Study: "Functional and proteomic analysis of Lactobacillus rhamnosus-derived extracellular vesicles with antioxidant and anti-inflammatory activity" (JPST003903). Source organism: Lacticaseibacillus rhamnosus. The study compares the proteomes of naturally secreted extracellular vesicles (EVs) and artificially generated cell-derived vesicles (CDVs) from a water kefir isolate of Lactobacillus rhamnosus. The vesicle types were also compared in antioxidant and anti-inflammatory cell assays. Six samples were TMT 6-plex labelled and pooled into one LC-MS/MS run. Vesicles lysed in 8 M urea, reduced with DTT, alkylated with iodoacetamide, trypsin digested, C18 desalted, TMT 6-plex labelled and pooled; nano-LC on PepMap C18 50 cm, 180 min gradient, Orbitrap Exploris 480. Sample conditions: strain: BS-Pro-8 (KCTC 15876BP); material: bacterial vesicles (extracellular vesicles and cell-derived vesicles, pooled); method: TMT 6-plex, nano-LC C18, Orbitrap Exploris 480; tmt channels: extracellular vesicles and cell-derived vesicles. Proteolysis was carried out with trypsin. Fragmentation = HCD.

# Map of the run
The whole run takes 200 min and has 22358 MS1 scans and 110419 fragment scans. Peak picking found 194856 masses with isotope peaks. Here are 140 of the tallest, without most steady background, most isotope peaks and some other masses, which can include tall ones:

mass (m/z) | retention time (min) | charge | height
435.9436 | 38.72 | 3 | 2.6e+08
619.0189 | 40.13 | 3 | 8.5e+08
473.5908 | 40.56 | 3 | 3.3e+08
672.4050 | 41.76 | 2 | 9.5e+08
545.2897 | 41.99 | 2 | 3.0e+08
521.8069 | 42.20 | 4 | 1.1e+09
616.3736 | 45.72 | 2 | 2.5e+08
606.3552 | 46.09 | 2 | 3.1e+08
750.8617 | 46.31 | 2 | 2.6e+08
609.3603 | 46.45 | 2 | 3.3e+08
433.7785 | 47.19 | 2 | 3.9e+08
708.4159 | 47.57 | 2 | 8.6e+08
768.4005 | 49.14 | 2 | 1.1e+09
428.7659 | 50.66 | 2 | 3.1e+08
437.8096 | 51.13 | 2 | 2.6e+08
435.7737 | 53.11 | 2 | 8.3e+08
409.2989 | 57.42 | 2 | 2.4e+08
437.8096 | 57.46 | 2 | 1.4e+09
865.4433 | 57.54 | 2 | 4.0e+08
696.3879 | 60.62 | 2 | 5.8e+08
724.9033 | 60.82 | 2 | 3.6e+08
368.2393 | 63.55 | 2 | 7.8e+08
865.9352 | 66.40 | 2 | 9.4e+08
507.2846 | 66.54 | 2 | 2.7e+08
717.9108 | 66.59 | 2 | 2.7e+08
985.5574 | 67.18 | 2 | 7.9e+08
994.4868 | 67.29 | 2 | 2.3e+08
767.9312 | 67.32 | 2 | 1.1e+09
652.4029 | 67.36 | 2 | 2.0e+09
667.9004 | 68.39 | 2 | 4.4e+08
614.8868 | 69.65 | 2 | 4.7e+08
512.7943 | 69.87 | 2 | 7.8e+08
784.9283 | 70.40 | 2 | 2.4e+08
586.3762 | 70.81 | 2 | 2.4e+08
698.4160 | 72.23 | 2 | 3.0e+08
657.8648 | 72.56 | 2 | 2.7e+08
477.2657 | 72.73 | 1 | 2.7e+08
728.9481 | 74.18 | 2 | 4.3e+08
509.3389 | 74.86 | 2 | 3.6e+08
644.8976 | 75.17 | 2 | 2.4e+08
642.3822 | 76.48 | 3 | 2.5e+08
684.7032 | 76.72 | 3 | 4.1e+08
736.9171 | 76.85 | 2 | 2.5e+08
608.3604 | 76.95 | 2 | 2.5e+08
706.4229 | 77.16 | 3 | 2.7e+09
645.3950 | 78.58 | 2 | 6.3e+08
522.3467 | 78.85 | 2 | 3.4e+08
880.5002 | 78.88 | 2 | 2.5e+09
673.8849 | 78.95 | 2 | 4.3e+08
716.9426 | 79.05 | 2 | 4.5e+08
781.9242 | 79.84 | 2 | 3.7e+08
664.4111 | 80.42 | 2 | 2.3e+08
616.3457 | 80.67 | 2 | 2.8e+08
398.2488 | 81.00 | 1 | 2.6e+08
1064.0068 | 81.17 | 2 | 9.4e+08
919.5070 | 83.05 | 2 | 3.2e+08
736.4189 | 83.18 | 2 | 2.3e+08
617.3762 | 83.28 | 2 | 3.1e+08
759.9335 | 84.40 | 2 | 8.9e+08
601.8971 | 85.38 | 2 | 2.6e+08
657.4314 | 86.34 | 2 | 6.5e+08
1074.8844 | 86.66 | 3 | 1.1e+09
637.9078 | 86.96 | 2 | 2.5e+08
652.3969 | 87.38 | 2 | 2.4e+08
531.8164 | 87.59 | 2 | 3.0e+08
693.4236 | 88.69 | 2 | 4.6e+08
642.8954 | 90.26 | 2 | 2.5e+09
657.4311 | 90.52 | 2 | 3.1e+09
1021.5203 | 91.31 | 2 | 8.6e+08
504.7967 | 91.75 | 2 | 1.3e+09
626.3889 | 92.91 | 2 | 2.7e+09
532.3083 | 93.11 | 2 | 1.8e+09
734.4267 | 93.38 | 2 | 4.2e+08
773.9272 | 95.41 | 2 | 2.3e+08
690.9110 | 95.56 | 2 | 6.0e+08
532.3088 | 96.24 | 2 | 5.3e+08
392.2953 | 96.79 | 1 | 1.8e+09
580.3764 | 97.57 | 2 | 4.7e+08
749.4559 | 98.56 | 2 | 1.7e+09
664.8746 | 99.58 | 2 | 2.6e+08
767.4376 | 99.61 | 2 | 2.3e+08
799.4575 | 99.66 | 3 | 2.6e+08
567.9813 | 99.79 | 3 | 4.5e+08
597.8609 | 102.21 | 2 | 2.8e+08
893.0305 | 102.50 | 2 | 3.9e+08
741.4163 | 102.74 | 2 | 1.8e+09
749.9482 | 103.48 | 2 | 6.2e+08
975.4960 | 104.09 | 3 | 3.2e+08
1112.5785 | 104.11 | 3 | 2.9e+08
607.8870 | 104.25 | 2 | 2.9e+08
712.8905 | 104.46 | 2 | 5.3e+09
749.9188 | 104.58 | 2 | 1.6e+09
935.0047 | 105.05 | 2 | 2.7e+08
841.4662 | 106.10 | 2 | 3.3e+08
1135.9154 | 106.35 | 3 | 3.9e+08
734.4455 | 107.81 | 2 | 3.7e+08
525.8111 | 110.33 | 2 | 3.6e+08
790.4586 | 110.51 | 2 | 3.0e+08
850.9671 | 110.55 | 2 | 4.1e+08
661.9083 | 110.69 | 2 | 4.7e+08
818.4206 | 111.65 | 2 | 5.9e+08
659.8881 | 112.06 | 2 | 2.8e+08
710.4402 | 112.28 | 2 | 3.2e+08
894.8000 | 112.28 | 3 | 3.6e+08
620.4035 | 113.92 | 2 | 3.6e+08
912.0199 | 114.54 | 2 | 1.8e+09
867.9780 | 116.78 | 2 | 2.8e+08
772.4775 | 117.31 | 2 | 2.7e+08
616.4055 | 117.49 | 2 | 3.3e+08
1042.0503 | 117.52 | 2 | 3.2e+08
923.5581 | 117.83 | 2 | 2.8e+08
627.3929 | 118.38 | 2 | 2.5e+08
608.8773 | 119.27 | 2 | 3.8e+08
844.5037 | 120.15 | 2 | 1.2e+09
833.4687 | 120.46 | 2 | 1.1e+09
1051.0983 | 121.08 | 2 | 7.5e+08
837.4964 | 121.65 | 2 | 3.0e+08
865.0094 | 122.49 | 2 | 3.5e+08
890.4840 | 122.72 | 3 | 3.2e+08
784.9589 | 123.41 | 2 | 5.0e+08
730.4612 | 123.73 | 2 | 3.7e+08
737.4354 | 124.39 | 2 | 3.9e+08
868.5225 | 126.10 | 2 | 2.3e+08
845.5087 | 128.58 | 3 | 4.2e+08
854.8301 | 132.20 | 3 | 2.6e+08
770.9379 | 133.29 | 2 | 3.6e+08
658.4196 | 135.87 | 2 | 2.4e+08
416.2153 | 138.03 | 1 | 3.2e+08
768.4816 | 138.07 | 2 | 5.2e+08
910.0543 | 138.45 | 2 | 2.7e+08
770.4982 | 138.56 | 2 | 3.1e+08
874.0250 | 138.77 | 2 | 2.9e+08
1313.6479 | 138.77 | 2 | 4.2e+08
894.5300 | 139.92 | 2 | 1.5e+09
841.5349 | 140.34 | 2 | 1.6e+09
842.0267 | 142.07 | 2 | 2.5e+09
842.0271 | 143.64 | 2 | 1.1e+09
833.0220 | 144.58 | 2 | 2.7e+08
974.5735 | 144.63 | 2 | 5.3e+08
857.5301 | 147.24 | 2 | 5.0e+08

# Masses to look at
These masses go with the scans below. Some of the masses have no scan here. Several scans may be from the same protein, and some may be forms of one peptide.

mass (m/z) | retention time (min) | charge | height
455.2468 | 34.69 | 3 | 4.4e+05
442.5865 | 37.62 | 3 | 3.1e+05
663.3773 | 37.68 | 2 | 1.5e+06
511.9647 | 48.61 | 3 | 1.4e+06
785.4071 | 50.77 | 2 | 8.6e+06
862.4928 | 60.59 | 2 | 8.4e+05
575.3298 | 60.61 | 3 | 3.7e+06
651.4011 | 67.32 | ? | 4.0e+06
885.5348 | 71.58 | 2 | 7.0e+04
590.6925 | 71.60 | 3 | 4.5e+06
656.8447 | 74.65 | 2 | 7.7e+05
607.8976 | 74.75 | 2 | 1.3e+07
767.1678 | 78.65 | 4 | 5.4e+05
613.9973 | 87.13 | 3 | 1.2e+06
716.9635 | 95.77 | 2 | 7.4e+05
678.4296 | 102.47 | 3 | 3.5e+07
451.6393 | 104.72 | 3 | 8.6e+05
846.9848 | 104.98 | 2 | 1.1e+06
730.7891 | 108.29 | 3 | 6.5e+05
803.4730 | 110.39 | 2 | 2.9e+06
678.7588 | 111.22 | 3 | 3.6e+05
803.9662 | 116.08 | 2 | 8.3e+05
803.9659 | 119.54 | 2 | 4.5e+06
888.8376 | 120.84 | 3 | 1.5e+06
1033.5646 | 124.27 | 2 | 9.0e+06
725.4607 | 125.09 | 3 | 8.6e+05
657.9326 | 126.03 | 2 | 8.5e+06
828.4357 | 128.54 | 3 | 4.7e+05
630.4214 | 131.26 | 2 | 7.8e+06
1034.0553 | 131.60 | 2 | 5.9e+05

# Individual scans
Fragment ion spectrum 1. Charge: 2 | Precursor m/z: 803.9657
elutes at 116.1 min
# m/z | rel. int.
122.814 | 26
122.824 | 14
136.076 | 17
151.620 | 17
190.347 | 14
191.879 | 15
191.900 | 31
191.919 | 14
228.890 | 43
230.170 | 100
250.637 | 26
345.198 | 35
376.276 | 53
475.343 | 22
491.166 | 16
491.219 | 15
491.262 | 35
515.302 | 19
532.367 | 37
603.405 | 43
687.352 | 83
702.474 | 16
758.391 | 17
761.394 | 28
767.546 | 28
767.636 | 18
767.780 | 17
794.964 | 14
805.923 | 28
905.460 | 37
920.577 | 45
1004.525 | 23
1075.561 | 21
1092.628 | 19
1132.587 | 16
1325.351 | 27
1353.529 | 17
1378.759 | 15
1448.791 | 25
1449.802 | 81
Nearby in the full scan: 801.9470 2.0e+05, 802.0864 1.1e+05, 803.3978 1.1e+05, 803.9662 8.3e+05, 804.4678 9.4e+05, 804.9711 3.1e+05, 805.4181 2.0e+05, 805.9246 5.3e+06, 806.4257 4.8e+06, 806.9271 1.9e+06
Suggested sequence: [TMT6plex]-N[Deamidated]GLGDAFVAGVK[TMT6plex] (secure, 99%)
From: RNA-binding protein (CYJ91_00795, A0AAP8J2T1)
Identified fragments: 376.276 y(1); 475.343 y(2); 532.367 y(3); 603.405 y(4); 702.474 y(5); 920.577 y(7); 1092.628 y(9); 345.198 b(1); 515.302 b(3); 687.352 b(5); 758.391 b(6); 905.460 b(7); 1004.525 b(8); 1075.561 b(9); 1132.587 b(10); 794.964 prec-H2O++; 230.170 whole tag

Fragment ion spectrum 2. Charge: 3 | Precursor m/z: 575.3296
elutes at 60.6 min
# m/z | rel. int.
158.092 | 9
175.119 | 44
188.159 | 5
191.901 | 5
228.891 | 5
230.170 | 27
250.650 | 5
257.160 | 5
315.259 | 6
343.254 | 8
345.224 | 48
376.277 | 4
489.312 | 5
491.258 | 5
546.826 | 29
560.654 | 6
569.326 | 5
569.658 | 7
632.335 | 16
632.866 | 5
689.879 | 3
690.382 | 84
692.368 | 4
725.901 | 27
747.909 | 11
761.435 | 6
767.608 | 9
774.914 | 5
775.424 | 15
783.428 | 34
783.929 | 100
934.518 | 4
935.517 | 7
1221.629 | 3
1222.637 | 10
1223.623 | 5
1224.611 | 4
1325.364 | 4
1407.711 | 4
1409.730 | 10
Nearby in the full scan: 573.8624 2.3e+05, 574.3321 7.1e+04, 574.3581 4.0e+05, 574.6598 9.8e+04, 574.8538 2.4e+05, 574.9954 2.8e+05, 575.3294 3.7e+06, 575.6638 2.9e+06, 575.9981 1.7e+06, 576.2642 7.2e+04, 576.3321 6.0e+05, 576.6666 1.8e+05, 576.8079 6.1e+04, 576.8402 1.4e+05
Suggested sequence: [TMT6plex]-LYNK[TMT6plex]DTADAVR (secure, 99%)
From: Triosephosphate isomerase (tpiA, A0A0J6UPB2)
Identified fragments: 175.119 y(1); 345.224 y(3); 632.335 y(6); 343.254 b(1); 489.312 b(4)++; 546.826 b(5)++; 632.866 b(7)++; 690.382 b(8)++; 725.901 b(9)++; 158.092 y(1)-NH3; 257.160 y(2)-NH3; 315.259 a(1); 569.326 prec-H2O+++; 569.658 prec-NH3+++; 230.170 whole tag

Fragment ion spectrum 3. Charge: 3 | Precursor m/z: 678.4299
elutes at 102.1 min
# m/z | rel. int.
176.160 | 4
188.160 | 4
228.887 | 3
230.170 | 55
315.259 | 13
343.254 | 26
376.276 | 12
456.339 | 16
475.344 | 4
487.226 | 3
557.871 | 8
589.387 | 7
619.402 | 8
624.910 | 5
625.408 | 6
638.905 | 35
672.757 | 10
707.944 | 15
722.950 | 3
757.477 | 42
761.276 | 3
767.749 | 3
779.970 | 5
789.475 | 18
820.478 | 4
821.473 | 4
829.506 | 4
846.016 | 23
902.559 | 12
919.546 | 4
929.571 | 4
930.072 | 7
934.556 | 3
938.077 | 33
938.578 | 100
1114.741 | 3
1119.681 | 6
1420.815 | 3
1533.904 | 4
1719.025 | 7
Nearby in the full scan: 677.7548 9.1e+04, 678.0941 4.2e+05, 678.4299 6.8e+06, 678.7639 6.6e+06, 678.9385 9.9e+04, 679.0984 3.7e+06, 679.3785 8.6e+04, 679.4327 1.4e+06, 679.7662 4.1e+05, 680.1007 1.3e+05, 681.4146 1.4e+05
Suggested sequence: [TMT6plex]-ILYGGSVK[TMT6plex]PANVK[TMT6plex] (secure, 99%)
From: Triosephosphate isomerase (tpiA, A0A0J6UPB2)
Identified fragments: 376.276 y(1); 475.344 y(2); 589.387 y(3); 757.477 y(5); 1114.741 y(6); 557.871 y(6)++; 707.944 y(10)++; 789.475 y(11)++; 846.016 y(12)++; 343.254 b(1); 456.339 b(2); 619.402 b(3); 820.478 b(6); 919.546 b(7); 638.905 b(8)++; 722.950 b(10)++; 779.970 b(11)++; 829.506 b(12)++; 315.259 a(1); 672.757 prec-NH3+++; 230.170 whole tag

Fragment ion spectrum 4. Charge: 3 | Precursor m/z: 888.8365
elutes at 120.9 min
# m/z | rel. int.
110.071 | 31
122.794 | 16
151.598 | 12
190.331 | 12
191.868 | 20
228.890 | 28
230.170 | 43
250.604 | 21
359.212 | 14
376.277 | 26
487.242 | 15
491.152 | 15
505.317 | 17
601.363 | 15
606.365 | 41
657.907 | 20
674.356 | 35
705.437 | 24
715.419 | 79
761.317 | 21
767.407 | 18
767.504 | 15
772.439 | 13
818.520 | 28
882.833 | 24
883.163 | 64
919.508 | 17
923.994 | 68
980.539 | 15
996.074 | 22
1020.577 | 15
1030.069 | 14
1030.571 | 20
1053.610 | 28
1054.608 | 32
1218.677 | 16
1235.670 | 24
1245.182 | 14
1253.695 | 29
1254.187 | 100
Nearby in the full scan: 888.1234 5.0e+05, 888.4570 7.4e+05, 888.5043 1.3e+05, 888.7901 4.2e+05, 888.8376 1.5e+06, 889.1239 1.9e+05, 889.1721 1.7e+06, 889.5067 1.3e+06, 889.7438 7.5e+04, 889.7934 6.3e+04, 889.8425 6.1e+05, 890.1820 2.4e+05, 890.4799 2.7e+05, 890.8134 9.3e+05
Suggested sequence: [TMT6plex]-ELSDK[TMT6plex]LGLDNTSDIVTEK[TMT6plex] (secure, 99%)
From: asparagine synthase (glutamine-hydrolyzing) (asnB, A0A0J6XR26)
Identified fragments: 376.277 y(1); 505.317 y(2); 606.365 y(3); 705.437 y(4); 818.520 y(5); 1020.577 y(7); 1235.670 y(9); 996.074 y(14)++; 359.212 b(1); 674.356 b(4); 601.363 b(7)++; 657.907 b(8)++; 715.419 b(9)++; 772.439 b(10)++; 923.994 b(13)++; 980.539 b(14)++; 1030.069 b(15)++; 882.833 prec-H2O+++; 883.163 prec-NH3+++; 230.170 whole tag; 1030.571 b(15)++ isotope

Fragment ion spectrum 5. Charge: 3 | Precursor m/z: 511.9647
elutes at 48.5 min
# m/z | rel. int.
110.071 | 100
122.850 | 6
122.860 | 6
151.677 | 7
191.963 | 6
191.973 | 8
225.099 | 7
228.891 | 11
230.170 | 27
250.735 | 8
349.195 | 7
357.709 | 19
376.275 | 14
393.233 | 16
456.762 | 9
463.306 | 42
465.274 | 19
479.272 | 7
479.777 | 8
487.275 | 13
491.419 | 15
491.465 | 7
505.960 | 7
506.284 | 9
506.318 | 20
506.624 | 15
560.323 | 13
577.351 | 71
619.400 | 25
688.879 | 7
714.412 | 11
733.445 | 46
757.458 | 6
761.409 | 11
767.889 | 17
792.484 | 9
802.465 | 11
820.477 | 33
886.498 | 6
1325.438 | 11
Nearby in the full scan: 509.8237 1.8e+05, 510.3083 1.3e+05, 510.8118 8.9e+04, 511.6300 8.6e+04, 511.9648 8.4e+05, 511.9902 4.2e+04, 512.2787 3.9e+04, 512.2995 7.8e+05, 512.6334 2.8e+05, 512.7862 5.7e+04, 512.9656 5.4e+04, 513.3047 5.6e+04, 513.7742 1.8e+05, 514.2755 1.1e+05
Suggested sequence: [TMT6plex]-YLINSHNSK[TMT6plex] (secure, 99%)
From: asparagine synthase (glutamine-hydrolyzing) (asnB, A0A0J6XR26)
Identified fragments: 376.275 y(1); 463.306 y(2); 577.351 y(3); 714.412 y(4); 357.709 y(4)++; 393.233 b(1); 506.318 b(2); 619.400 b(3); 733.445 b(4); 820.477 b(5); 479.272 b(6)++; 560.323 y(3)-NH3; 349.195 y(4)-NH3++; 802.465 b(5)-H2O; 792.484 a(5); 505.960 prec-H2O+++; 225.099 int SH; 110.071 immonium H; 230.170 whole tag; 479.777 b(6)++ isotope

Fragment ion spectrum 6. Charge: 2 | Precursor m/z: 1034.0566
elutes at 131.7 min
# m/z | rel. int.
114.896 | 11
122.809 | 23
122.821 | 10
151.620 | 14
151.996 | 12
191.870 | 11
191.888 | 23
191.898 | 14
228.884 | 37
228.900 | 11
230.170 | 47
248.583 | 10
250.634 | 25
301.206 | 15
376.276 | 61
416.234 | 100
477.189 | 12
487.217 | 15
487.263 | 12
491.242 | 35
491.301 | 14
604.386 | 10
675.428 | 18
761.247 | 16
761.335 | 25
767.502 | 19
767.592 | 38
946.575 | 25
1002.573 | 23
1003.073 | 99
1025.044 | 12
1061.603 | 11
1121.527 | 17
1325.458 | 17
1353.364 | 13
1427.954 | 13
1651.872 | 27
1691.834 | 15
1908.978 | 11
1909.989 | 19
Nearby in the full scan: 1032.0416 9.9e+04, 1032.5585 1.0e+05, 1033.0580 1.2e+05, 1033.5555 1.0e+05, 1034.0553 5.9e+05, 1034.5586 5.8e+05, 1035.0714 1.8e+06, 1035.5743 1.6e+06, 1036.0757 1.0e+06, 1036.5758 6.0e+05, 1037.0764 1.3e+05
Suggested sequence: [TMT6plex]-AN[Deamidated]NLSFEDTVAAIDK[TMT6plex] (secure, 98%)
From: asparagine synthase (glutamine-hydrolyzing) (asnB, A0A0J6XR26)
Identified fragments: 376.276 y(1); 491.301 y(2); 604.386 y(3); 675.428 y(4); 946.575 y(7); 1061.603 y(8); 1651.872 y(13); 301.206 b(1); 416.234 b(2); 1121.527 b(8); 1691.834 b(14); 1025.044 prec-H2O++; 230.170 whole tag

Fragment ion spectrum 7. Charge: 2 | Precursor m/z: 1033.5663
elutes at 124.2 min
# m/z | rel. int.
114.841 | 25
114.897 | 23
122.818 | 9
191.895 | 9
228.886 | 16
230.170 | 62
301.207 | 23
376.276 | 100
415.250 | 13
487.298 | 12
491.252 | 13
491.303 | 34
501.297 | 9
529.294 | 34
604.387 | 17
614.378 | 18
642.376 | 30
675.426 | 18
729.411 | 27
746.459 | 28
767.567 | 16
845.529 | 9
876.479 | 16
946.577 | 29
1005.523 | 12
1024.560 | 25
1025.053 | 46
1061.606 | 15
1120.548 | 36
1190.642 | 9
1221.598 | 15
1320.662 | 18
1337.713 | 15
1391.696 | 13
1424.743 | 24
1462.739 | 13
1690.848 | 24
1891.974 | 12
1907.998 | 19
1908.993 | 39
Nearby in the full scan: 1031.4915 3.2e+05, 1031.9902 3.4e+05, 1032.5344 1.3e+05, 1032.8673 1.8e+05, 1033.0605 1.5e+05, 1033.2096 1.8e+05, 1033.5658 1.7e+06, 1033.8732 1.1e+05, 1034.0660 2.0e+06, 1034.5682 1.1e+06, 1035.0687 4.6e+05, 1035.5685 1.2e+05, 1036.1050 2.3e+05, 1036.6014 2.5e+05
Compared with scan 6, this peptide measures about 0.98 Da lighter. The peaks in common include scan 6's b(1), y(1), y(2), y(3), y(4), y(7) and y(8). Shifted by that mass: that scan's b(2) to 415.250, b(8) to 1120.548, b(14) to 1690.848.
Suggested sequence: [TMT6plex]-ANNLSFEDTVAAIDK[TMT6plex] (secure, 99%)
From: asparagine synthase (glutamine-hydrolyzing) (asnB, A0A0J6XR26)
Identified fragments: 376.276 y(1); 491.303 y(2); 604.387 y(3); 675.426 y(4); 746.459 y(5); 845.529 y(6); 946.577 y(7); 1061.606 y(8); 1190.642 y(9); 1337.713 y(10); 1424.743 y(11); 301.207 b(1); 415.250 b(2); 529.294 b(3); 642.376 b(4); 729.411 b(5); 876.479 b(6); 1005.523 b(7); 1120.548 b(8); 1221.598 b(9); 1320.662 b(10); 1391.696 b(11); 1462.739 b(12); 1690.848 b(14); 501.297 a(3); 614.378 a(4); 1024.560 prec-H2O++; 1025.053 prec-NH3++; 230.170 whole tag

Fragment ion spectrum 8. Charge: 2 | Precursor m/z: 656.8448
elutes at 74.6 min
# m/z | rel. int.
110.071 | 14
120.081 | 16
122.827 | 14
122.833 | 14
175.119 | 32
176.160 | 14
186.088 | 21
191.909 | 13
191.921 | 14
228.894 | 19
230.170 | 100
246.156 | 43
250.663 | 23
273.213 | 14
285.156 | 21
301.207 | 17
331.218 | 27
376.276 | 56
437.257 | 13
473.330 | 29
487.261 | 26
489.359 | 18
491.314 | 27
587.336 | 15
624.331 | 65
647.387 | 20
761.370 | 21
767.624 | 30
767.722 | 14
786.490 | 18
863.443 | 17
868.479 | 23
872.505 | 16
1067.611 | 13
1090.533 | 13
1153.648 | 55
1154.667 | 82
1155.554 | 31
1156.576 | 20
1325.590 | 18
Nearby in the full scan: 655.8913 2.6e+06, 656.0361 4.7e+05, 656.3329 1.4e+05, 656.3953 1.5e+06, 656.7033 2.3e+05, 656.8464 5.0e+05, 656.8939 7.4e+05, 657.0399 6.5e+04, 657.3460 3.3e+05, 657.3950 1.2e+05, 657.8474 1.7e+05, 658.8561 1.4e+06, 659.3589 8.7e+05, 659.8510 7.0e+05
Suggested sequence: [TMT6plex]-ATNAFEFQR (probable, 90%)
From: ATPase family associated with various cellular activities (AAA) (LRLFYP97_02682, A0A6N3CDX9)
Identified fragments: 175.119 y(1); 301.207 b(1); 587.336 b(4); 863.443 b(6); 273.213 a(1); 120.081 immonium F; 230.170 whole tag

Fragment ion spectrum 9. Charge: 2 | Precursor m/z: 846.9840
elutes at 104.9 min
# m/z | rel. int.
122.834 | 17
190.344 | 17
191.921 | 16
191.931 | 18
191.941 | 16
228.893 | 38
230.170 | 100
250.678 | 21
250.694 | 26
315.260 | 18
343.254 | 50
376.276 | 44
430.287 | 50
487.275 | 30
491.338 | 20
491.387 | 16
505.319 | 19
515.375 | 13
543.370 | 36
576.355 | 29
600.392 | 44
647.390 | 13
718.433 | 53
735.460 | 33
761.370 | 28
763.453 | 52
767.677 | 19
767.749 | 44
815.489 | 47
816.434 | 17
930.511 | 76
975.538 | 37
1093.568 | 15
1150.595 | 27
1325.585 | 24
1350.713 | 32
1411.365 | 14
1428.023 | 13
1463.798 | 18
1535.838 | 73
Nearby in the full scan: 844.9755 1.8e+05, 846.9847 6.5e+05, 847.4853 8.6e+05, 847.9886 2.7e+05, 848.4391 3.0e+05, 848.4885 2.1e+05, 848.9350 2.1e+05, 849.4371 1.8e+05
Suggested sequence: [TMT6plex]-LSLGYPDAAAEK[TMT6plex] (secure, 99%)
From: ATPase family associated with various cellular activities (AAA) (LRLFYP97_02682, A0A6N3CDX9)
Identified fragments: 376.276 y(1); 505.319 y(2); 576.355 y(3); 647.390 y(4); 718.433 y(5); 930.511 y(7); 1093.568 y(8); 1150.595 y(9); 1350.713 y(11); 343.254 b(1); 430.287 b(2); 543.370 b(3); 600.392 b(4); 763.453 b(5); 975.538 b(7); 816.434 y(6)-NH3; 315.260 a(1); 515.375 a(3); 735.460 a(5); 230.170 whole tag

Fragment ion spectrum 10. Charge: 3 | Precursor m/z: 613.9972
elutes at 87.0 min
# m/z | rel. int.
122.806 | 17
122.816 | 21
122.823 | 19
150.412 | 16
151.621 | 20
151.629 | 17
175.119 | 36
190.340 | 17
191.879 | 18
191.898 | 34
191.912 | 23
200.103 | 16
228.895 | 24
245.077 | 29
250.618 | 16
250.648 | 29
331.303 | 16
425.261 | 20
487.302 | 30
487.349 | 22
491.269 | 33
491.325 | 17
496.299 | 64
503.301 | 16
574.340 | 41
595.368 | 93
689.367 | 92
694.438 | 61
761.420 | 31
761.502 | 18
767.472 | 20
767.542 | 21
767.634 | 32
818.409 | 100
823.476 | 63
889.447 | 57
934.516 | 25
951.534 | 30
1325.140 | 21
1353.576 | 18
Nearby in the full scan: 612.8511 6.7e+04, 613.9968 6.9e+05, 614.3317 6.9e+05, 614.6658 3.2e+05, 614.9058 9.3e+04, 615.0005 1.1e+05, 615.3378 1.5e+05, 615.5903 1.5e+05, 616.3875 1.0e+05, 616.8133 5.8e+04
Suggested sequence: [TMT6plex]-TATADQ[Deamidated]AQEVVAHIR (secure, 99%)
From: Triosephosphate isomerase (tpiA, A0A0J6UPB2)
Identified fragments: 175.119 y(1); 425.261 y(3); 496.299 y(4); 595.368 y(5); 694.438 y(6); 823.476 y(7); 951.534 y(8); 503.301 b(3); 574.340 b(4); 689.367 b(5); 818.409 b(6); 889.447 b(7); 934.516 y(8)-NH3; 200.103 int AQ; 245.077 int DQ[Deamidated]

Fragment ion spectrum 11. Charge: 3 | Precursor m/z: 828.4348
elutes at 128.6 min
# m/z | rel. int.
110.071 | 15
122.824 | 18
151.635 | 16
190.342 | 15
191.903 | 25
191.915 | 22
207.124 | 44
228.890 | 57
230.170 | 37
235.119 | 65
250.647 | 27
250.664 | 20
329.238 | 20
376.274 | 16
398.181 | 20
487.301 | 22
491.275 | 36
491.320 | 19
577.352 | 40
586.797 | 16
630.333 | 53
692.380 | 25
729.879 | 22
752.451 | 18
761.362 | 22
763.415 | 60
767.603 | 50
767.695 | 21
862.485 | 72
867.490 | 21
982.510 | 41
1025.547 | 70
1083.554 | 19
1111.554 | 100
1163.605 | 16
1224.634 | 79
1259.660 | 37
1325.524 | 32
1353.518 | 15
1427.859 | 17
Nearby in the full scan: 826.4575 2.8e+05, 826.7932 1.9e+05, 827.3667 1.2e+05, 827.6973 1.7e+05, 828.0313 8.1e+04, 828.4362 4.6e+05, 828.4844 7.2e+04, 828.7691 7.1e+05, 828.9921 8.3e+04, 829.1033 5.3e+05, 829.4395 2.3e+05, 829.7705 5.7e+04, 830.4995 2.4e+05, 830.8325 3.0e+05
Suggested sequence: [TMT6plex]-VYFIDDEIPHYVADSNK[TMT6plex] (secure, 99%)
From: asparagine synthase (glutamine-hydrolyzing) (asnB, A0A0J6XR26)
Identified fragments: 376.274 y(1); 577.352 y(3); 692.380 y(4); 763.415 y(5); 862.485 y(6); 1025.547 y(7); 1259.660 y(9); 630.333 y(9)++; 329.238 b(1); 752.451 b(4); 867.490 b(5); 982.510 b(6); 1111.554 b(7); 1224.634 b(8); 729.879 b(10)++; 1083.554 a(7); 207.124 int PH-CO; 235.119 int PH; 398.181 int PHY; 110.071 immonium H; 230.170 whole tag

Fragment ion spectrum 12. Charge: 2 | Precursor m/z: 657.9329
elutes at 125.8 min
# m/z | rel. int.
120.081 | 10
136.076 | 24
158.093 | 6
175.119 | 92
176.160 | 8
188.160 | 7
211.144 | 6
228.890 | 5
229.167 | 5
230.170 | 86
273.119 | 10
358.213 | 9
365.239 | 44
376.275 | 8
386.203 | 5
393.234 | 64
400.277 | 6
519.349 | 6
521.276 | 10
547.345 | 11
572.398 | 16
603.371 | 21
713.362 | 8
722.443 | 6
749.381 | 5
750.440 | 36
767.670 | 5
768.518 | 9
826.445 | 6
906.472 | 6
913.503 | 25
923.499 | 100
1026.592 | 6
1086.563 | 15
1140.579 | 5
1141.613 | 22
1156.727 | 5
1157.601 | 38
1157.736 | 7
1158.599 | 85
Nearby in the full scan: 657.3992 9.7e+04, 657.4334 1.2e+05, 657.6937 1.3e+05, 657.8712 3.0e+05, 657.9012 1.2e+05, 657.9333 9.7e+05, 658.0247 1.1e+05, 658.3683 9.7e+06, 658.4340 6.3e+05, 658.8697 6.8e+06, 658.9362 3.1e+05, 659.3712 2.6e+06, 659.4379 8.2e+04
Suggested sequence: [TMT6plex]-LGFPVPVK[TMT6plex] (probable, 90%)
From: asparagine synthase (glutamine-hydrolyzing) (asnB, A0A0J6XR26)
Identified fragments: 376.275 y(1); 572.398 y(3); 768.518 y(5); 400.277 b(2); 547.345 b(3); 519.349 a(3); 120.081 immonium F; 230.170 whole tag

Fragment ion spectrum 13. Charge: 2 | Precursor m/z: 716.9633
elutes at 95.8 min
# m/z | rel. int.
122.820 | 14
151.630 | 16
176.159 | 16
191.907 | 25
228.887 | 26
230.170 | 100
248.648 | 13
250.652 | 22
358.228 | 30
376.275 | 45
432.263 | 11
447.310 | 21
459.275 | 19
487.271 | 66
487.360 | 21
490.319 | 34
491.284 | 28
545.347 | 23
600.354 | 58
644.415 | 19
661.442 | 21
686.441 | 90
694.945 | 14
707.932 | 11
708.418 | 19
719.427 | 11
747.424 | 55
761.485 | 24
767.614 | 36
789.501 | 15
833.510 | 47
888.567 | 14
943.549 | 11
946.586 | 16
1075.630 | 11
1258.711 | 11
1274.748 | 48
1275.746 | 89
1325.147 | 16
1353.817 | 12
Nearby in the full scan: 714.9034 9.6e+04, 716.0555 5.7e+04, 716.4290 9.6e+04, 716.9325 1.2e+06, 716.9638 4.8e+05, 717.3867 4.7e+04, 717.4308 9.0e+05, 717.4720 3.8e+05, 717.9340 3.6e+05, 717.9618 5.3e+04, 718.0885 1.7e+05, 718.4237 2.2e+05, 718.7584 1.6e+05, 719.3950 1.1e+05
Suggested sequence: [TMT6plex]-TTLVQTIAK[TMT6plex] (probable, 90%)
From: ATPase family associated with various cellular activities (AAA) (LRLFYP97_02682, A0A6N3CDX9)
Identified fragments: 376.275 y(1); 447.310 y(2); 661.442 y(4); 789.501 y(5); 888.567 y(6); 432.263 b(2); 545.347 b(3); 644.415 b(4); 230.170 whole tag
Probably co-isolated: [TMT6plex]-QEIFPVNK[TMT6plex] (2+, m/z 716.93): 487.271 b(2); 490.319 y(2); 600.354 b(3); 686.441 y(4); 747.424 b(4); 833.510 y(5); 946.586 y(6); 1075.630 y(7)

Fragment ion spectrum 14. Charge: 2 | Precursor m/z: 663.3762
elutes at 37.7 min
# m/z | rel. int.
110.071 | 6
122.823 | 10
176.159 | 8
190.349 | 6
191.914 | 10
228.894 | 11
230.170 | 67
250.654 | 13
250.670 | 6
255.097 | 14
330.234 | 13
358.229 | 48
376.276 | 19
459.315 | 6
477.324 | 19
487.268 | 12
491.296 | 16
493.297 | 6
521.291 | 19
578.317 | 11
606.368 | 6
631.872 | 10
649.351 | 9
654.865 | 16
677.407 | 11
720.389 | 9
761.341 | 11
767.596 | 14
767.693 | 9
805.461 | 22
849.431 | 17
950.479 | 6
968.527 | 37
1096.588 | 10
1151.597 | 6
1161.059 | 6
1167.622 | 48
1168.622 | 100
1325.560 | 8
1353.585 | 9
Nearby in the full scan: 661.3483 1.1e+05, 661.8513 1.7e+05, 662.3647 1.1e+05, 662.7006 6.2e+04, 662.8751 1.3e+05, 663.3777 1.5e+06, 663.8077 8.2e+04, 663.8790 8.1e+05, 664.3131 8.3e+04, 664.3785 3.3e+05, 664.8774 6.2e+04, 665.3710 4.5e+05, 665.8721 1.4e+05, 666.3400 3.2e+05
Suggested sequence: [TMT6plex]-QYGAAETK[TMT6plex] (secure, 99%)
From: Probable peptidoglycan glycosyltransferase FtsW (CYJ91_02645, A0AAP8J1G0)
Identified fragments: 376.276 y(1); 477.324 y(2); 606.368 y(3); 677.407 y(4); 805.461 y(6); 968.527 y(7); 358.229 b(1); 521.291 b(2); 578.317 b(3); 649.351 b(4); 720.389 b(5); 849.431 b(6); 950.479 b(7); 459.315 y(2)-H2O; 330.234 a(1); 493.297 a(2); 654.865 prec-NH3++; 230.170 whole tag

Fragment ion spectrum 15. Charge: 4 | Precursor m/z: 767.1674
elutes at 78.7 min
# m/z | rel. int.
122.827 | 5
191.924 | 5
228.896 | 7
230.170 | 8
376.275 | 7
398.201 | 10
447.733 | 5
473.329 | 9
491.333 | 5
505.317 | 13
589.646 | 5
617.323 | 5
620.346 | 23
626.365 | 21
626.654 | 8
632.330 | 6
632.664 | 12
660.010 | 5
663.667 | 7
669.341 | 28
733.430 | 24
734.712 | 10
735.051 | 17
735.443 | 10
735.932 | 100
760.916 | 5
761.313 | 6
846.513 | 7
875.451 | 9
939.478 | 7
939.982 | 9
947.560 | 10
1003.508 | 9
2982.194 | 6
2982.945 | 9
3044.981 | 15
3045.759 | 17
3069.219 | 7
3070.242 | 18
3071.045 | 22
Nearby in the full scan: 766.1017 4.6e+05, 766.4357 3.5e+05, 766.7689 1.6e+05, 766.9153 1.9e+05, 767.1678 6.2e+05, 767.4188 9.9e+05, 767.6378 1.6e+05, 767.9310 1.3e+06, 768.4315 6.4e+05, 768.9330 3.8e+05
Suggested sequence: [TMT6plex]-ANNEHVK[TMT6plex]PGDDNQQITLIDEK[TMT6plex] (secure, 99%)
From: UPF0473 protein BWR10_03610 (BWR10_03610, A0A0D6U6C4)
Identified fragments: 376.275 y(1); 505.317 y(2); 620.346 y(3); 733.430 y(4); 846.513 y(5); 947.560 y(6); 398.201 b(5)++; 447.733 b(6)++; 626.365 b(7)++; 760.916 b(10)++; 875.451 b(12)++; 939.478 b(13)++; 626.654 b(13)+++; 1003.508 b(14)++; 669.341 b(14)+++; 230.170 whole tag; 939.982 b(13)++ isotope

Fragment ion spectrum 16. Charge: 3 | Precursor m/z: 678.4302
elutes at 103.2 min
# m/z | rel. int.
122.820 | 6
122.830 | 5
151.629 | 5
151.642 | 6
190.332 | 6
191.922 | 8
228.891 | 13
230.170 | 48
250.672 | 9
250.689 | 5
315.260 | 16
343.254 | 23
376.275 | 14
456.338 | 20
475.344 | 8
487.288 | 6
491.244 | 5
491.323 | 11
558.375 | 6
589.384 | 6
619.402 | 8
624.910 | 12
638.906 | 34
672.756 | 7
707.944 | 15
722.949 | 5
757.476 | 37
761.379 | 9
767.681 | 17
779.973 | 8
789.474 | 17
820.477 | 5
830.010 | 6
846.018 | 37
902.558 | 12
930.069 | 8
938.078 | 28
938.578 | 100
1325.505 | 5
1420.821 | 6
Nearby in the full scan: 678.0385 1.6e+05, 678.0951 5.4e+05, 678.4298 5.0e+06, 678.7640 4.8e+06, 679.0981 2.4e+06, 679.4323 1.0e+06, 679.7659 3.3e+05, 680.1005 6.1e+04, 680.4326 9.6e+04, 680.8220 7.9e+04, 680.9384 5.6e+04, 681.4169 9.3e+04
The same precursor as scan 3. Recurring here: that scan's b(11)++, y(1), y(2), y(3), y(5), y(10)++, y(11)++ and y(12)++.
Suggested sequence: [TMT6plex]-ILYGGSVK[TMT6plex]PANVK[TMT6plex] (secure, 99%)
From: Triosephosphate isomerase (tpiA, A0A0J6UPB2)
Identified fragments: 376.275 y(1); 475.344 y(2); 589.384 y(3); 757.476 y(5); 707.944 y(10)++; 789.474 y(11)++; 846.018 y(12)++; 343.254 b(1); 456.338 b(2); 619.402 b(3); 820.477 b(6); 638.906 b(8)++; 722.949 b(10)++; 779.973 b(11)++; 315.260 a(1); 672.756 prec-NH3+++; 230.170 whole tag

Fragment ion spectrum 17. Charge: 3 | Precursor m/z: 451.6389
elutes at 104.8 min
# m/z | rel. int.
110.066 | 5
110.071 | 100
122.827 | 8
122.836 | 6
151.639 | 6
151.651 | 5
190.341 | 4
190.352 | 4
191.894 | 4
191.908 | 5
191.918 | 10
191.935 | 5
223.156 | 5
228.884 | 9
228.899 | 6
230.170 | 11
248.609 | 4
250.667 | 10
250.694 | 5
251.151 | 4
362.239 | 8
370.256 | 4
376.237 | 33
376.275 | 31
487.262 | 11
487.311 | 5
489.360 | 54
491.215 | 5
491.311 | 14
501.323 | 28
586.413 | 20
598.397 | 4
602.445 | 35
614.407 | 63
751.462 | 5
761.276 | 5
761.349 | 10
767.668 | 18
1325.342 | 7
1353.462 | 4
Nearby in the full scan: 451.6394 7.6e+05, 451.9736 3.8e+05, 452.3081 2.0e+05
Suggested sequence: [TMT6plex]-TLGLHLIK[TMT6plex] (favoured, 80%); else anything else (outside chance, 20%)
From: Ring-cleaving dioxygenase (BWR10_08230, A0AAX0K229), if the peptide is right
Identified fragments: 376.275 y(1); 489.360 y(2); 602.445 y(3); 370.256 y(4)++; 501.323 b(3); 614.407 b(4); 751.462 b(5); 376.237 b(5)++; 586.413 a(4); 223.156 int LH-CO; 251.151 int LH; 110.071 immonium H; 230.170 whole tag

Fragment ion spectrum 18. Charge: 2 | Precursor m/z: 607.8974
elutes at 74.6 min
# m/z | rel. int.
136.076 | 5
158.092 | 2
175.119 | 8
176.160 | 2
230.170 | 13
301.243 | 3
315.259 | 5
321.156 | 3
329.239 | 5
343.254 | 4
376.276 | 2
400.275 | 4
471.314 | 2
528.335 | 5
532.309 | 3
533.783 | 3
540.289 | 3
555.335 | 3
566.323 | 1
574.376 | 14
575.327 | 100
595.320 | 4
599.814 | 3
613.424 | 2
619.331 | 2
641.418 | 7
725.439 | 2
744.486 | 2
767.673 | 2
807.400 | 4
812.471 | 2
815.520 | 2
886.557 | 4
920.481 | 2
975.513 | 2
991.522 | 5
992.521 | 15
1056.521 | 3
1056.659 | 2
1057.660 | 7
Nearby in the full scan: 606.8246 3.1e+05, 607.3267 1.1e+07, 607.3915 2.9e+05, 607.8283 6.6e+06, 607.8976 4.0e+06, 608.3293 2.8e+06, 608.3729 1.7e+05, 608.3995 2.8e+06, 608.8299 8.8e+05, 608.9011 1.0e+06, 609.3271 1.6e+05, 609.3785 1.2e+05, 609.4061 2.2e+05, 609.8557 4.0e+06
Suggested sequence: [TMT6plex]-VAAGIPTK[TMT6plex] (secure, 99%)
From: asparagine synthase (glutamine-hydrolyzing) (asnB, A0A0J6XR26)
Identified fragments: 376.276 y(1); 574.376 y(3); 744.486 y(5); 815.520 y(6); 886.557 y(7); 329.239 b(1); 400.275 b(2); 471.314 b(3); 528.335 b(4); 641.418 b(5); 301.243 a(1); 613.424 a(5); 230.170 whole tag

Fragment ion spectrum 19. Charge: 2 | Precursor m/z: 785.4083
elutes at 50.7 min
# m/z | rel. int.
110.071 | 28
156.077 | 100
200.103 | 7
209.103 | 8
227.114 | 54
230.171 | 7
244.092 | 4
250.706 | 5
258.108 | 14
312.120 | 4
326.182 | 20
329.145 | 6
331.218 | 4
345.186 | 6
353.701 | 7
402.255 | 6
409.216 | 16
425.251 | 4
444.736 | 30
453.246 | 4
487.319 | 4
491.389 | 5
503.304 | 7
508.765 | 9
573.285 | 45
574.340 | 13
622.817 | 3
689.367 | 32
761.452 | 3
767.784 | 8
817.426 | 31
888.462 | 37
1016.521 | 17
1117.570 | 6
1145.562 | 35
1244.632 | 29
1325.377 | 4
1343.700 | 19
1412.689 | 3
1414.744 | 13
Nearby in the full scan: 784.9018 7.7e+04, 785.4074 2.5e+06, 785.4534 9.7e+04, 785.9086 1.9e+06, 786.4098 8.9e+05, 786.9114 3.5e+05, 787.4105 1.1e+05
Relative to scan 10, this peptide measures about 270.17 Da lighter. Shared peaks include that scan's b(3), b(4) and b(5).
Suggested sequence: [TMT6plex]-TATADQAQEVVAH (secure, 99%)
From: Triosephosphate isomerase (tpiA, A0A0J6UPB2)
Identified fragments: 156.077 y(1); 227.114 y(2); 326.182 y(3); 425.251 y(4); 331.218 b(1); 402.255 b(2); 503.304 b(3); 574.340 b(4); 689.367 b(5); 817.426 b(6); 888.462 b(7); 1016.521 b(8); 1145.562 b(9); 1244.632 b(10); 1343.700 b(11); 1414.744 b(12); 209.103 y(2)-H2O; 1117.570 a(9); 200.103 int QA; 244.092 int DQ; 258.108 int QE; 329.145 int AQE; 110.071 immonium H; 230.171 whole tag

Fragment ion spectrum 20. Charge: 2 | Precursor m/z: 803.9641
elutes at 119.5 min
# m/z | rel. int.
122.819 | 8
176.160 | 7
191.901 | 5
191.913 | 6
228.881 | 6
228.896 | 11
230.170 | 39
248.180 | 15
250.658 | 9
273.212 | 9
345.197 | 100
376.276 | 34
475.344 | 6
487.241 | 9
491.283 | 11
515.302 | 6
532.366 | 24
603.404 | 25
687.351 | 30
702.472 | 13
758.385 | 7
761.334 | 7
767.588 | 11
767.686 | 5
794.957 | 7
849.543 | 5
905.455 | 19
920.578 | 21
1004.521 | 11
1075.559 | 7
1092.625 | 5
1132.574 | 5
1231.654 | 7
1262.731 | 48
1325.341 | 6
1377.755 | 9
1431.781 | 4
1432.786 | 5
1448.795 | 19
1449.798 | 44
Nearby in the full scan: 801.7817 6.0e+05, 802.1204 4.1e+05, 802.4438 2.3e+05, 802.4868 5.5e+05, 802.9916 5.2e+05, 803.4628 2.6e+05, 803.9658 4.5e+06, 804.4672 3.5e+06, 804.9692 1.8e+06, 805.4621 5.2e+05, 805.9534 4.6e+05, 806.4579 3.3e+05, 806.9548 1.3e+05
Same precursor as scan 1, but 3 min later. Shared peaks include that scan's b(10), y(1), y(2), y(3), y(4), y(5), y(7) and y(9).
Suggested sequence: [TMT6plex]-N[Deamidated]GLGDAFVAGVK[TMT6plex] (secure, 99%)
From: RNA-binding protein (CYJ91_00795, A0AAP8J2T1)
Identified fragments: 376.276 y(1); 475.344 y(2); 532.366 y(3); 603.404 y(4); 702.472 y(5); 849.543 y(6); 920.578 y(7); 1092.625 y(9); 1262.731 y(11); 345.197 b(1); 515.302 b(3); 687.351 b(5); 758.385 b(6); 905.455 b(7); 1004.521 b(8); 1075.559 b(9); 1132.574 b(10); 1231.654 b(11); 794.957 prec-H2O++; 230.170 whole tag

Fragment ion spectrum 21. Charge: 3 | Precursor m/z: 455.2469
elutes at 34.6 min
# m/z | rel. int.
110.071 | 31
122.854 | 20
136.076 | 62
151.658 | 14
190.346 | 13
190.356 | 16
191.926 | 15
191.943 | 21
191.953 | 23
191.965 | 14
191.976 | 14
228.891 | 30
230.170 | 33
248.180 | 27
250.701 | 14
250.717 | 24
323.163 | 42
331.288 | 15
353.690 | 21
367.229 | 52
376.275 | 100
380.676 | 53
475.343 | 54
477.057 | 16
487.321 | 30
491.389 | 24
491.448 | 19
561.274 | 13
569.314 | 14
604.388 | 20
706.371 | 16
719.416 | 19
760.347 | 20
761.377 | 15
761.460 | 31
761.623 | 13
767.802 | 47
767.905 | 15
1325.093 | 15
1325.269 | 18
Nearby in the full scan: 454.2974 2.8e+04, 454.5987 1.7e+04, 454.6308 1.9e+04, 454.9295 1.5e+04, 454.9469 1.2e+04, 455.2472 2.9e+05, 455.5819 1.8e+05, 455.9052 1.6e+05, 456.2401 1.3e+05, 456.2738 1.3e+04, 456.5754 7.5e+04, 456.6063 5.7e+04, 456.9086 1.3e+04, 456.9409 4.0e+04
Suggested sequence: [TMT6plex]-HYDDEVK[TMT6plex] (secure, 99%)
From: asparagine synthase (glutamine-hydrolyzing) (asnB, A0A0J6XR26)
Identified fragments: 376.275 y(1); 475.343 y(2); 604.388 y(3); 719.416 y(4); 367.229 b(1); 323.163 b(3)++; 760.347 b(4); 380.676 b(4)++; 110.071 immonium H; 136.076 immonium Y; 230.170 whole tag

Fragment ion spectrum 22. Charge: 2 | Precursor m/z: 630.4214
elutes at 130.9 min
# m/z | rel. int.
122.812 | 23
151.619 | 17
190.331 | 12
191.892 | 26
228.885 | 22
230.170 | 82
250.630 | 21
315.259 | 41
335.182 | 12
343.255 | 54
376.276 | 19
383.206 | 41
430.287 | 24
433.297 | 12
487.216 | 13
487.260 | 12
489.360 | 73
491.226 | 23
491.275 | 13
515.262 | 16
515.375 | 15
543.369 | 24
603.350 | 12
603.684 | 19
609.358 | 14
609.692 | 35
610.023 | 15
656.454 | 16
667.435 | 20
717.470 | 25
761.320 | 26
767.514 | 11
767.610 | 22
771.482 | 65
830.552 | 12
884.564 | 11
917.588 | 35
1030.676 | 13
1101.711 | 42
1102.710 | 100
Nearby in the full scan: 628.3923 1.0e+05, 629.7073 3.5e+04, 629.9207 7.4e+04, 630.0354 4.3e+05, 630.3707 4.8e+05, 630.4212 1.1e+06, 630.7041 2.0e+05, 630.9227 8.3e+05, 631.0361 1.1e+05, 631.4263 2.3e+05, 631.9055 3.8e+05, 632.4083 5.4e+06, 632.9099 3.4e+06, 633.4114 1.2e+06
Suggested sequence: [TMT6plex]-LSIIDLK[TMT6plex] (secure, 99%)
From: asparagine synthase (glutamine-hydrolyzing) (asnB, A0A0J6XR26)
Identified fragments: 376.276 y(1); 489.360 y(2); 717.470 y(4); 830.552 y(5); 917.588 y(6); 343.255 b(1); 430.287 b(2); 543.369 b(3); 656.454 b(4); 771.482 b(5); 884.564 b(6); 315.259 a(1); 515.375 a(3); 230.170 whole tag

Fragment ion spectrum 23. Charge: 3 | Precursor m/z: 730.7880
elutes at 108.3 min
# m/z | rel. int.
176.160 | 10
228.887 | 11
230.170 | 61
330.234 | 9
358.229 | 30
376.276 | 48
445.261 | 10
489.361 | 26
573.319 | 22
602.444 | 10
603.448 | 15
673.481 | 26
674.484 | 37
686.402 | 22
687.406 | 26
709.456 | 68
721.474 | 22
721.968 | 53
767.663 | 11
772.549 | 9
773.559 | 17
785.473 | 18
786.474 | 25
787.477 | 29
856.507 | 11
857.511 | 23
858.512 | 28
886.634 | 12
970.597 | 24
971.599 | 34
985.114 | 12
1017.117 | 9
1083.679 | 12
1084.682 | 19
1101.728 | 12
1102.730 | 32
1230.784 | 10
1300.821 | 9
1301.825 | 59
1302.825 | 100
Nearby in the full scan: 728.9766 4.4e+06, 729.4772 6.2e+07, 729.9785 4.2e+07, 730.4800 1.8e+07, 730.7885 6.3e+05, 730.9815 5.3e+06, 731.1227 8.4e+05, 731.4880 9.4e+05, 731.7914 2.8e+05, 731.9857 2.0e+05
Suggested sequence: [TMT6plex]-SLAM[Oxidation]TTK[TMT6plex]PLIQVGK[TMT6plex] (uncertain, 60%); else anything else (uncertain, 40%)
From: RNA-binding protein (CYJ91_00795, A0AAP8J2T1), if the peptide is right
Identified fragments: 376.276 y(1); 721.474 y(9)++; 709.456 prec-CH4SO+++; 230.170 whole tag
Probably co-isolated: [TMT6plex]-QSQLVAIIK[TMT6plex] (2+, m/z 729.48): 445.261 b(2); 489.361 y(2); 573.319 b(3); 602.444 y(3); 673.481 y(4); 686.402 b(4); 772.549 y(5); 785.473 b(5); 856.507 b(6)

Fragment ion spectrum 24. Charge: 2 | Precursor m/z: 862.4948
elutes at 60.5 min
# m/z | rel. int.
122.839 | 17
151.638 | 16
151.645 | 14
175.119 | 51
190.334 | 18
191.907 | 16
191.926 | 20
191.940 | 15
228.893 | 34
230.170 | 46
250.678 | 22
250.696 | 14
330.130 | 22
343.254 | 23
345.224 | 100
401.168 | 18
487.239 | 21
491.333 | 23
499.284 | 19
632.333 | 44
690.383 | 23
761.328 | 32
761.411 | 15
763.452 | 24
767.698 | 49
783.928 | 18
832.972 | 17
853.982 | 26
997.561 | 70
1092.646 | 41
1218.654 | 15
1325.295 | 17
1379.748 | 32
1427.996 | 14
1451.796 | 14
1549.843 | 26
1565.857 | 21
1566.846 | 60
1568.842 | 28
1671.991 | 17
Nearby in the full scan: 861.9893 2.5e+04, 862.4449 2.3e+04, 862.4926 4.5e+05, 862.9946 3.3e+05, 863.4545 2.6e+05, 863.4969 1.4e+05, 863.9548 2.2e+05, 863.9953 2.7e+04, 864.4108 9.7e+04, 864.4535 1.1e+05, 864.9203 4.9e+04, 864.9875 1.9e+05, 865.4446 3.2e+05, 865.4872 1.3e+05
The same neutral mass as scan 2, in a different charge state and at about the same time. Shared peaks include scan 2's b(1), b(8)++, y(1), y(3) and y(6).
Suggested sequence: [TMT6plex]-LYNK[TMT6plex]DTADAVR (probable, 95%)
From: Triosephosphate isomerase (tpiA, A0A0J6UPB2)
Identified fragments: 175.119 y(1); 345.224 y(3); 632.333 y(6); 1218.654 y(9); 343.254 b(1); 1092.646 b(5); 1379.748 b(8); 690.383 b(8)++; 1549.843 b(10); 853.982 prec-NH3++; 230.170 whole tag

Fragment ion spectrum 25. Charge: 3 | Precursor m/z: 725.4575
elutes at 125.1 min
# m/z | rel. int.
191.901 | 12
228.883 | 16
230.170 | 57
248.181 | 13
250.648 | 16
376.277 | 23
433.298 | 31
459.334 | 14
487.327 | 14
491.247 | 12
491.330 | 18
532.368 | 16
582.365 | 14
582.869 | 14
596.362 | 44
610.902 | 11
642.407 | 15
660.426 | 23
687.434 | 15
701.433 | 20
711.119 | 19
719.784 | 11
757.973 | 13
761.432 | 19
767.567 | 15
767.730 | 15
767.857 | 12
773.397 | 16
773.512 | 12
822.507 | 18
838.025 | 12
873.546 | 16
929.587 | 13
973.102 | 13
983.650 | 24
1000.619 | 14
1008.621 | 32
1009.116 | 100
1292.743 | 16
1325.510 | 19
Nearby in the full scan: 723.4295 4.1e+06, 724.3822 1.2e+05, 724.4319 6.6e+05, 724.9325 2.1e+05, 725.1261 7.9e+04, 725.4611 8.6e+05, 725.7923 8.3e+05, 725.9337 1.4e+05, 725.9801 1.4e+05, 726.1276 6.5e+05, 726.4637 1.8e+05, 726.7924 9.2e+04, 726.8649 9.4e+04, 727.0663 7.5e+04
Suggested sequence: [TMT6plex]-SLAMTTK[TMT6plex]PLIQVGK[TMT6plex] (secure, 99%)
From: RNA-binding protein (CYJ91_00795, A0AAP8J2T1)
Identified fragments: 376.277 y(1); 433.298 y(2); 532.368 y(3); 660.426 y(4); 773.512 y(5); 983.650 y(7); 582.365 y(12)+++; 929.587 y(13)++; 596.362 b(7)++; 701.433 b(9)++; 757.973 b(10)++; 719.784 prec-NH3+++; 230.170 whole tag

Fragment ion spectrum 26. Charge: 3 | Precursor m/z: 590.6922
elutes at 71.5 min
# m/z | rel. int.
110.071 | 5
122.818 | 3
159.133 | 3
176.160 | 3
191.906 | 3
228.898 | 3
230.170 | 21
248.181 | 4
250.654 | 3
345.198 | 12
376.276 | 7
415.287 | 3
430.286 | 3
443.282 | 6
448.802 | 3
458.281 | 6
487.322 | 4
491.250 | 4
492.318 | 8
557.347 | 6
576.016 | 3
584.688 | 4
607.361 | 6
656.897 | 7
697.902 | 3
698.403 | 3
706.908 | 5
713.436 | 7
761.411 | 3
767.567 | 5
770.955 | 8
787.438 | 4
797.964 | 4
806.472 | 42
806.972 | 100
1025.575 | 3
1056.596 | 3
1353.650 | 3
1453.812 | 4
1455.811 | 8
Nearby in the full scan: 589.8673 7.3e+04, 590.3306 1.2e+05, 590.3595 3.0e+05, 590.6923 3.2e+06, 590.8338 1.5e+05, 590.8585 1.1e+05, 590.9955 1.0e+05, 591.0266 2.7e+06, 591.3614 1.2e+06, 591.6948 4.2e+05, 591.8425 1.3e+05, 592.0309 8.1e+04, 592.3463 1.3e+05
Suggested sequence: [TMT6plex]-DIVTESYK[TMT6plex]K[TMT6plex] (secure, 99%)
From: asparagine synthase (glutamine-hydrolyzing) (asnB, A0A0J6XR26)
Identified fragments: 376.276 y(1); 448.802 y(3)++; 492.318 y(4)++; 607.361 y(6)++; 656.897 y(7)++; 713.436 y(8)++; 345.198 b(1); 458.281 b(2); 557.347 b(3); 787.438 b(5); 697.902 b(8)++; 430.286 a(2); 584.688 prec-H2O+++; 230.170 whole tag; 698.403 b(8)++ isotope

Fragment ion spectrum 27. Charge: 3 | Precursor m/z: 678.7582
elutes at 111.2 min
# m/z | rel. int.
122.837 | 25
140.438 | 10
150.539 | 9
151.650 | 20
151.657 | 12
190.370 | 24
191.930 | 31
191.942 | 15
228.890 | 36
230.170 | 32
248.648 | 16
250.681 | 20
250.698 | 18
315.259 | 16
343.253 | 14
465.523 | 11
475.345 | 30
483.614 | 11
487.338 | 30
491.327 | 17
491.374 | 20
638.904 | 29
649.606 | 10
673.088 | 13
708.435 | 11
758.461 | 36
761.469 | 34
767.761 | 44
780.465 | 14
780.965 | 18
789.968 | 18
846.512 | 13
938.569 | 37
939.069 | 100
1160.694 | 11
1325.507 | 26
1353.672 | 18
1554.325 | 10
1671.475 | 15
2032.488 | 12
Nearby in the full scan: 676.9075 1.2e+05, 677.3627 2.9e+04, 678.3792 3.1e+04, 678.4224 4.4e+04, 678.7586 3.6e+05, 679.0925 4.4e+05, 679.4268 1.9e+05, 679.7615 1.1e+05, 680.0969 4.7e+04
Against scan 16, this peptide measures about 0.98 Da heavier. Shared peaks include that scan's b(1), b(8)++ and y(2). Shifted by that mass, divided by the ion's charge: that scan's b(11)++ to 780.465, y(5) to 758.461, y(10)++ to 708.435, y(11)++ to 789.968, y(12)++ to 846.512.
Suggested sequence: [TMT6plex]-ILYGGSVK[TMT6plex]PAN[Deamidated]VK[TMT6plex] (favoured, 75%); else anything else (outside chance, 25%)
From: Triosephosphate isomerase (tpiA, A0A0J6UPB2), if the peptide is right
Identified fragments: 475.345 y(2); 758.461 y(5); 708.435 y(10)++; 789.968 y(11)++; 846.512 y(12)++; 343.253 b(1); 638.904 b(8)++; 780.465 b(11)++; 780.965 y(11)-H2O++; 315.259 a(1); 673.088 prec-NH3+++; 230.170 whole tag

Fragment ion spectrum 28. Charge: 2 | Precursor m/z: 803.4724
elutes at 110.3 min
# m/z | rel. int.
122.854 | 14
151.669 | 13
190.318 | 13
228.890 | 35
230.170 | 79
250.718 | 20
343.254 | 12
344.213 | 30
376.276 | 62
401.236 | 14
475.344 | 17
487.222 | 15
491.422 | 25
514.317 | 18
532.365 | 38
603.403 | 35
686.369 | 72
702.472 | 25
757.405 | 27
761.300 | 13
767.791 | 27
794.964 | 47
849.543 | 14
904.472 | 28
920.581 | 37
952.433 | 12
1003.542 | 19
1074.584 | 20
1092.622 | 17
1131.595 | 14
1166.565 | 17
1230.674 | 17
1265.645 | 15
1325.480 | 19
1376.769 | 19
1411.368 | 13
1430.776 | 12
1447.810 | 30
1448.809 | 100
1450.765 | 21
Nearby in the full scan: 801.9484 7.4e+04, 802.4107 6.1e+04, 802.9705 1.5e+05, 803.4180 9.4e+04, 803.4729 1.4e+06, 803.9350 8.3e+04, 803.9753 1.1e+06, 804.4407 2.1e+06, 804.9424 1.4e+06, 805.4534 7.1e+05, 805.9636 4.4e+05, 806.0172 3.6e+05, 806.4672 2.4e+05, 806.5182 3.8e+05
Relative to scan 20, this peptide measures about 0.98 Da lighter. The peaks in common include scan 20's y(1), y(2), y(3), y(4), y(5), y(6), y(7) and y(9). Shifted by that mass: scan 20's b(1) to 344.213, b(3) to 514.317, b(5) to 686.369, b(6) to 757.405, b(7) to 904.472.
Suggested sequence: [TMT6plex]-NGLGDAFVAGVK[TMT6plex] (secure, 99%)
From: RNA-binding protein (CYJ91_00795, A0AAP8J2T1)
Identified fragments: 376.276 y(1); 475.344 y(2); 532.365 y(3); 603.403 y(4); 702.472 y(5); 849.543 y(6); 920.581 y(7); 1092.622 y(9); 344.213 b(1); 401.236 b(2); 514.317 b(3); 686.369 b(5); 757.405 b(6); 904.472 b(7); 1003.542 b(8); 1074.584 b(9); 1131.595 b(10); 1230.674 b(11); 794.964 prec-NH3++; 230.170 whole tag

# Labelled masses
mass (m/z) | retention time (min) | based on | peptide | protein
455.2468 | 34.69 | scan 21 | [TMT6plex]-HYDDEVK[TMT6plex] | asnB
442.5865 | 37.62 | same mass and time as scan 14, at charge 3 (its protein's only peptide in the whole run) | [TMT6plex]-QYGAAETK[TMT6plex] | Probable peptidoglycan glycosyltransferase FtsW (A0AAP8J1G0) (rests on one peptide)
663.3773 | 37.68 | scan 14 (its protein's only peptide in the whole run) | [TMT6plex]-QYGAAETK[TMT6plex] | Probable peptidoglycan glycosyltransferase FtsW (A0AAP8J1G0) (rests on one peptide)
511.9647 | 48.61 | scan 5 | [TMT6plex]-YLINSHNSK[TMT6plex] | asnB
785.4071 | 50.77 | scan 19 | [TMT6plex]-TATADQAQEVVAH | tpiA
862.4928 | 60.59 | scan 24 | [TMT6plex]-LYNK[TMT6plex]DTADAVR | tpiA
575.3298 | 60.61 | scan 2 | [TMT6plex]-LYNK[TMT6plex]DTADAVR | tpiA
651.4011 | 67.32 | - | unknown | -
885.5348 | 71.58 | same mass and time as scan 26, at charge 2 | [TMT6plex]-DIVTESYK[TMT6plex]K[TMT6plex] | asnB
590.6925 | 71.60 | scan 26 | [TMT6plex]-DIVTESYK[TMT6plex]K[TMT6plex] | asnB
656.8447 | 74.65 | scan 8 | [TMT6plex]-ATNAFEFQR | ATPase family associated with various cellular activities (AAA) (A0A6N3CDX9)
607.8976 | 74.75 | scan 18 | [TMT6plex]-VAAGIPTK[TMT6plex] | asnB
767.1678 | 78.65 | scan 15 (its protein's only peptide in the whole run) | [TMT6plex]-ANNEHVK[TMT6plex]PGDDNQQITLIDEK[TMT6plex] | UPF0473 protein BWR10_03610 (A0A0D6U6C4) (rests on one peptide)
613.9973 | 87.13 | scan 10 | [TMT6plex]-TATADQ[Deamidated]AQEVVAHIR | tpiA
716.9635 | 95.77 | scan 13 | [TMT6plex]-TTLVQTIAK[TMT6plex] | ATPase family associated with various cellular activities (AAA) (A0A6N3CDX9)
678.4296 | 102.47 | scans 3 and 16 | [TMT6plex]-ILYGGSVK[TMT6plex]PANVK[TMT6plex] | tpiA
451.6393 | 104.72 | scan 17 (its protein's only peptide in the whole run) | [TMT6plex]-TLGLHLIK[TMT6plex] (uncertain) | Ring-cleaving dioxygenase (A0AAX0K229), if the peptide is right (rests on one peptide)
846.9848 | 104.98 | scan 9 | [TMT6plex]-LSLGYPDAAAEK[TMT6plex] | ATPase family associated with various cellular activities (AAA) (A0A6N3CDX9)
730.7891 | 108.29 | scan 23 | [TMT6plex]-SLAM[Oxidation]TTK[TMT6plex]PLIQVGK[TMT6plex] (uncertain) | RNA-binding protein (A0AAP8J2T1), if the peptide is right
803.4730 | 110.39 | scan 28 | [TMT6plex]-NGLGDAFVAGVK[TMT6plex] | RNA-binding protein (A0AAP8J2T1)
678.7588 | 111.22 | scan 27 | [TMT6plex]-ILYGGSVK[TMT6plex]PAN[Deamidated]VK[TMT6plex] (uncertain) | tpiA, if the peptide is right
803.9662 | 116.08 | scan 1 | [TMT6plex]-N[Deamidated]GLGDAFVAGVK[TMT6plex] | RNA-binding protein (A0AAP8J2T1)
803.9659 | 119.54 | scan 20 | [TMT6plex]-N[Deamidated]GLGDAFVAGVK[TMT6plex] | RNA-binding protein (A0AAP8J2T1)
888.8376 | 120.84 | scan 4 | [TMT6plex]-ELSDK[TMT6plex]LGLDNTSDIVTEK[TMT6plex] | asnB
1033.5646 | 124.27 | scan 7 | [TMT6plex]-ANNLSFEDTVAAIDK[TMT6plex] | asnB
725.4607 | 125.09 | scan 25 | [TMT6plex]-SLAMTTK[TMT6plex]PLIQVGK[TMT6plex] | RNA-binding protein (A0AAP8J2T1)
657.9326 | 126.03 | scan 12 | [TMT6plex]-LGFPVPVK[TMT6plex] | asnB
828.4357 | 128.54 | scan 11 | [TMT6plex]-VYFIDDEIPHYVADSNK[TMT6plex] | asnB
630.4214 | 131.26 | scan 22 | [TMT6plex]-LSIIDLK[TMT6plex] | asnB
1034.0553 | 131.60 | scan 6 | [TMT6plex]-AN[Deamidated]NLSFEDTVAAIDK[TMT6plex] | asnB

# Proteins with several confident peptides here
- Scans 1, 20, 25 and 28: 2 peptides of RNA-binding protein (CYJ91_00795, A0AAP8J2T1). These scans cover residues 12-37 of its 103 residues. Scan 23 may belong here too.
- Scans 2, 3, 10, 16, 19 and 24: 4 peptides of Triosephosphate isomerase (tpiA, A0A0J6UPB2). These scans cover residues 177-191 and 197-220 of its 251 residues. Scan 27 may belong here too.
- Scans 4, 5, 6, 7, 11, 12, 18, 21, 22 and 26: 9 peptides of asparagine synthase (glutamine-hydrolyzing) (asnB, A0A0J6XR26). These scans cover residues 49-55, 226-240, 296-313, 450-458, 461-467, 509-525, 546-553 and 613-629 of its 634 residues.
- Scans 8, 9 and 13: 3 peptides of ATPase family associated with various cellular activities (AAA) (LRLFYP97_02682, A0A6N3CDX9). These scans cover residues 53-61, 90-98 and 173-184 of its 312 residues.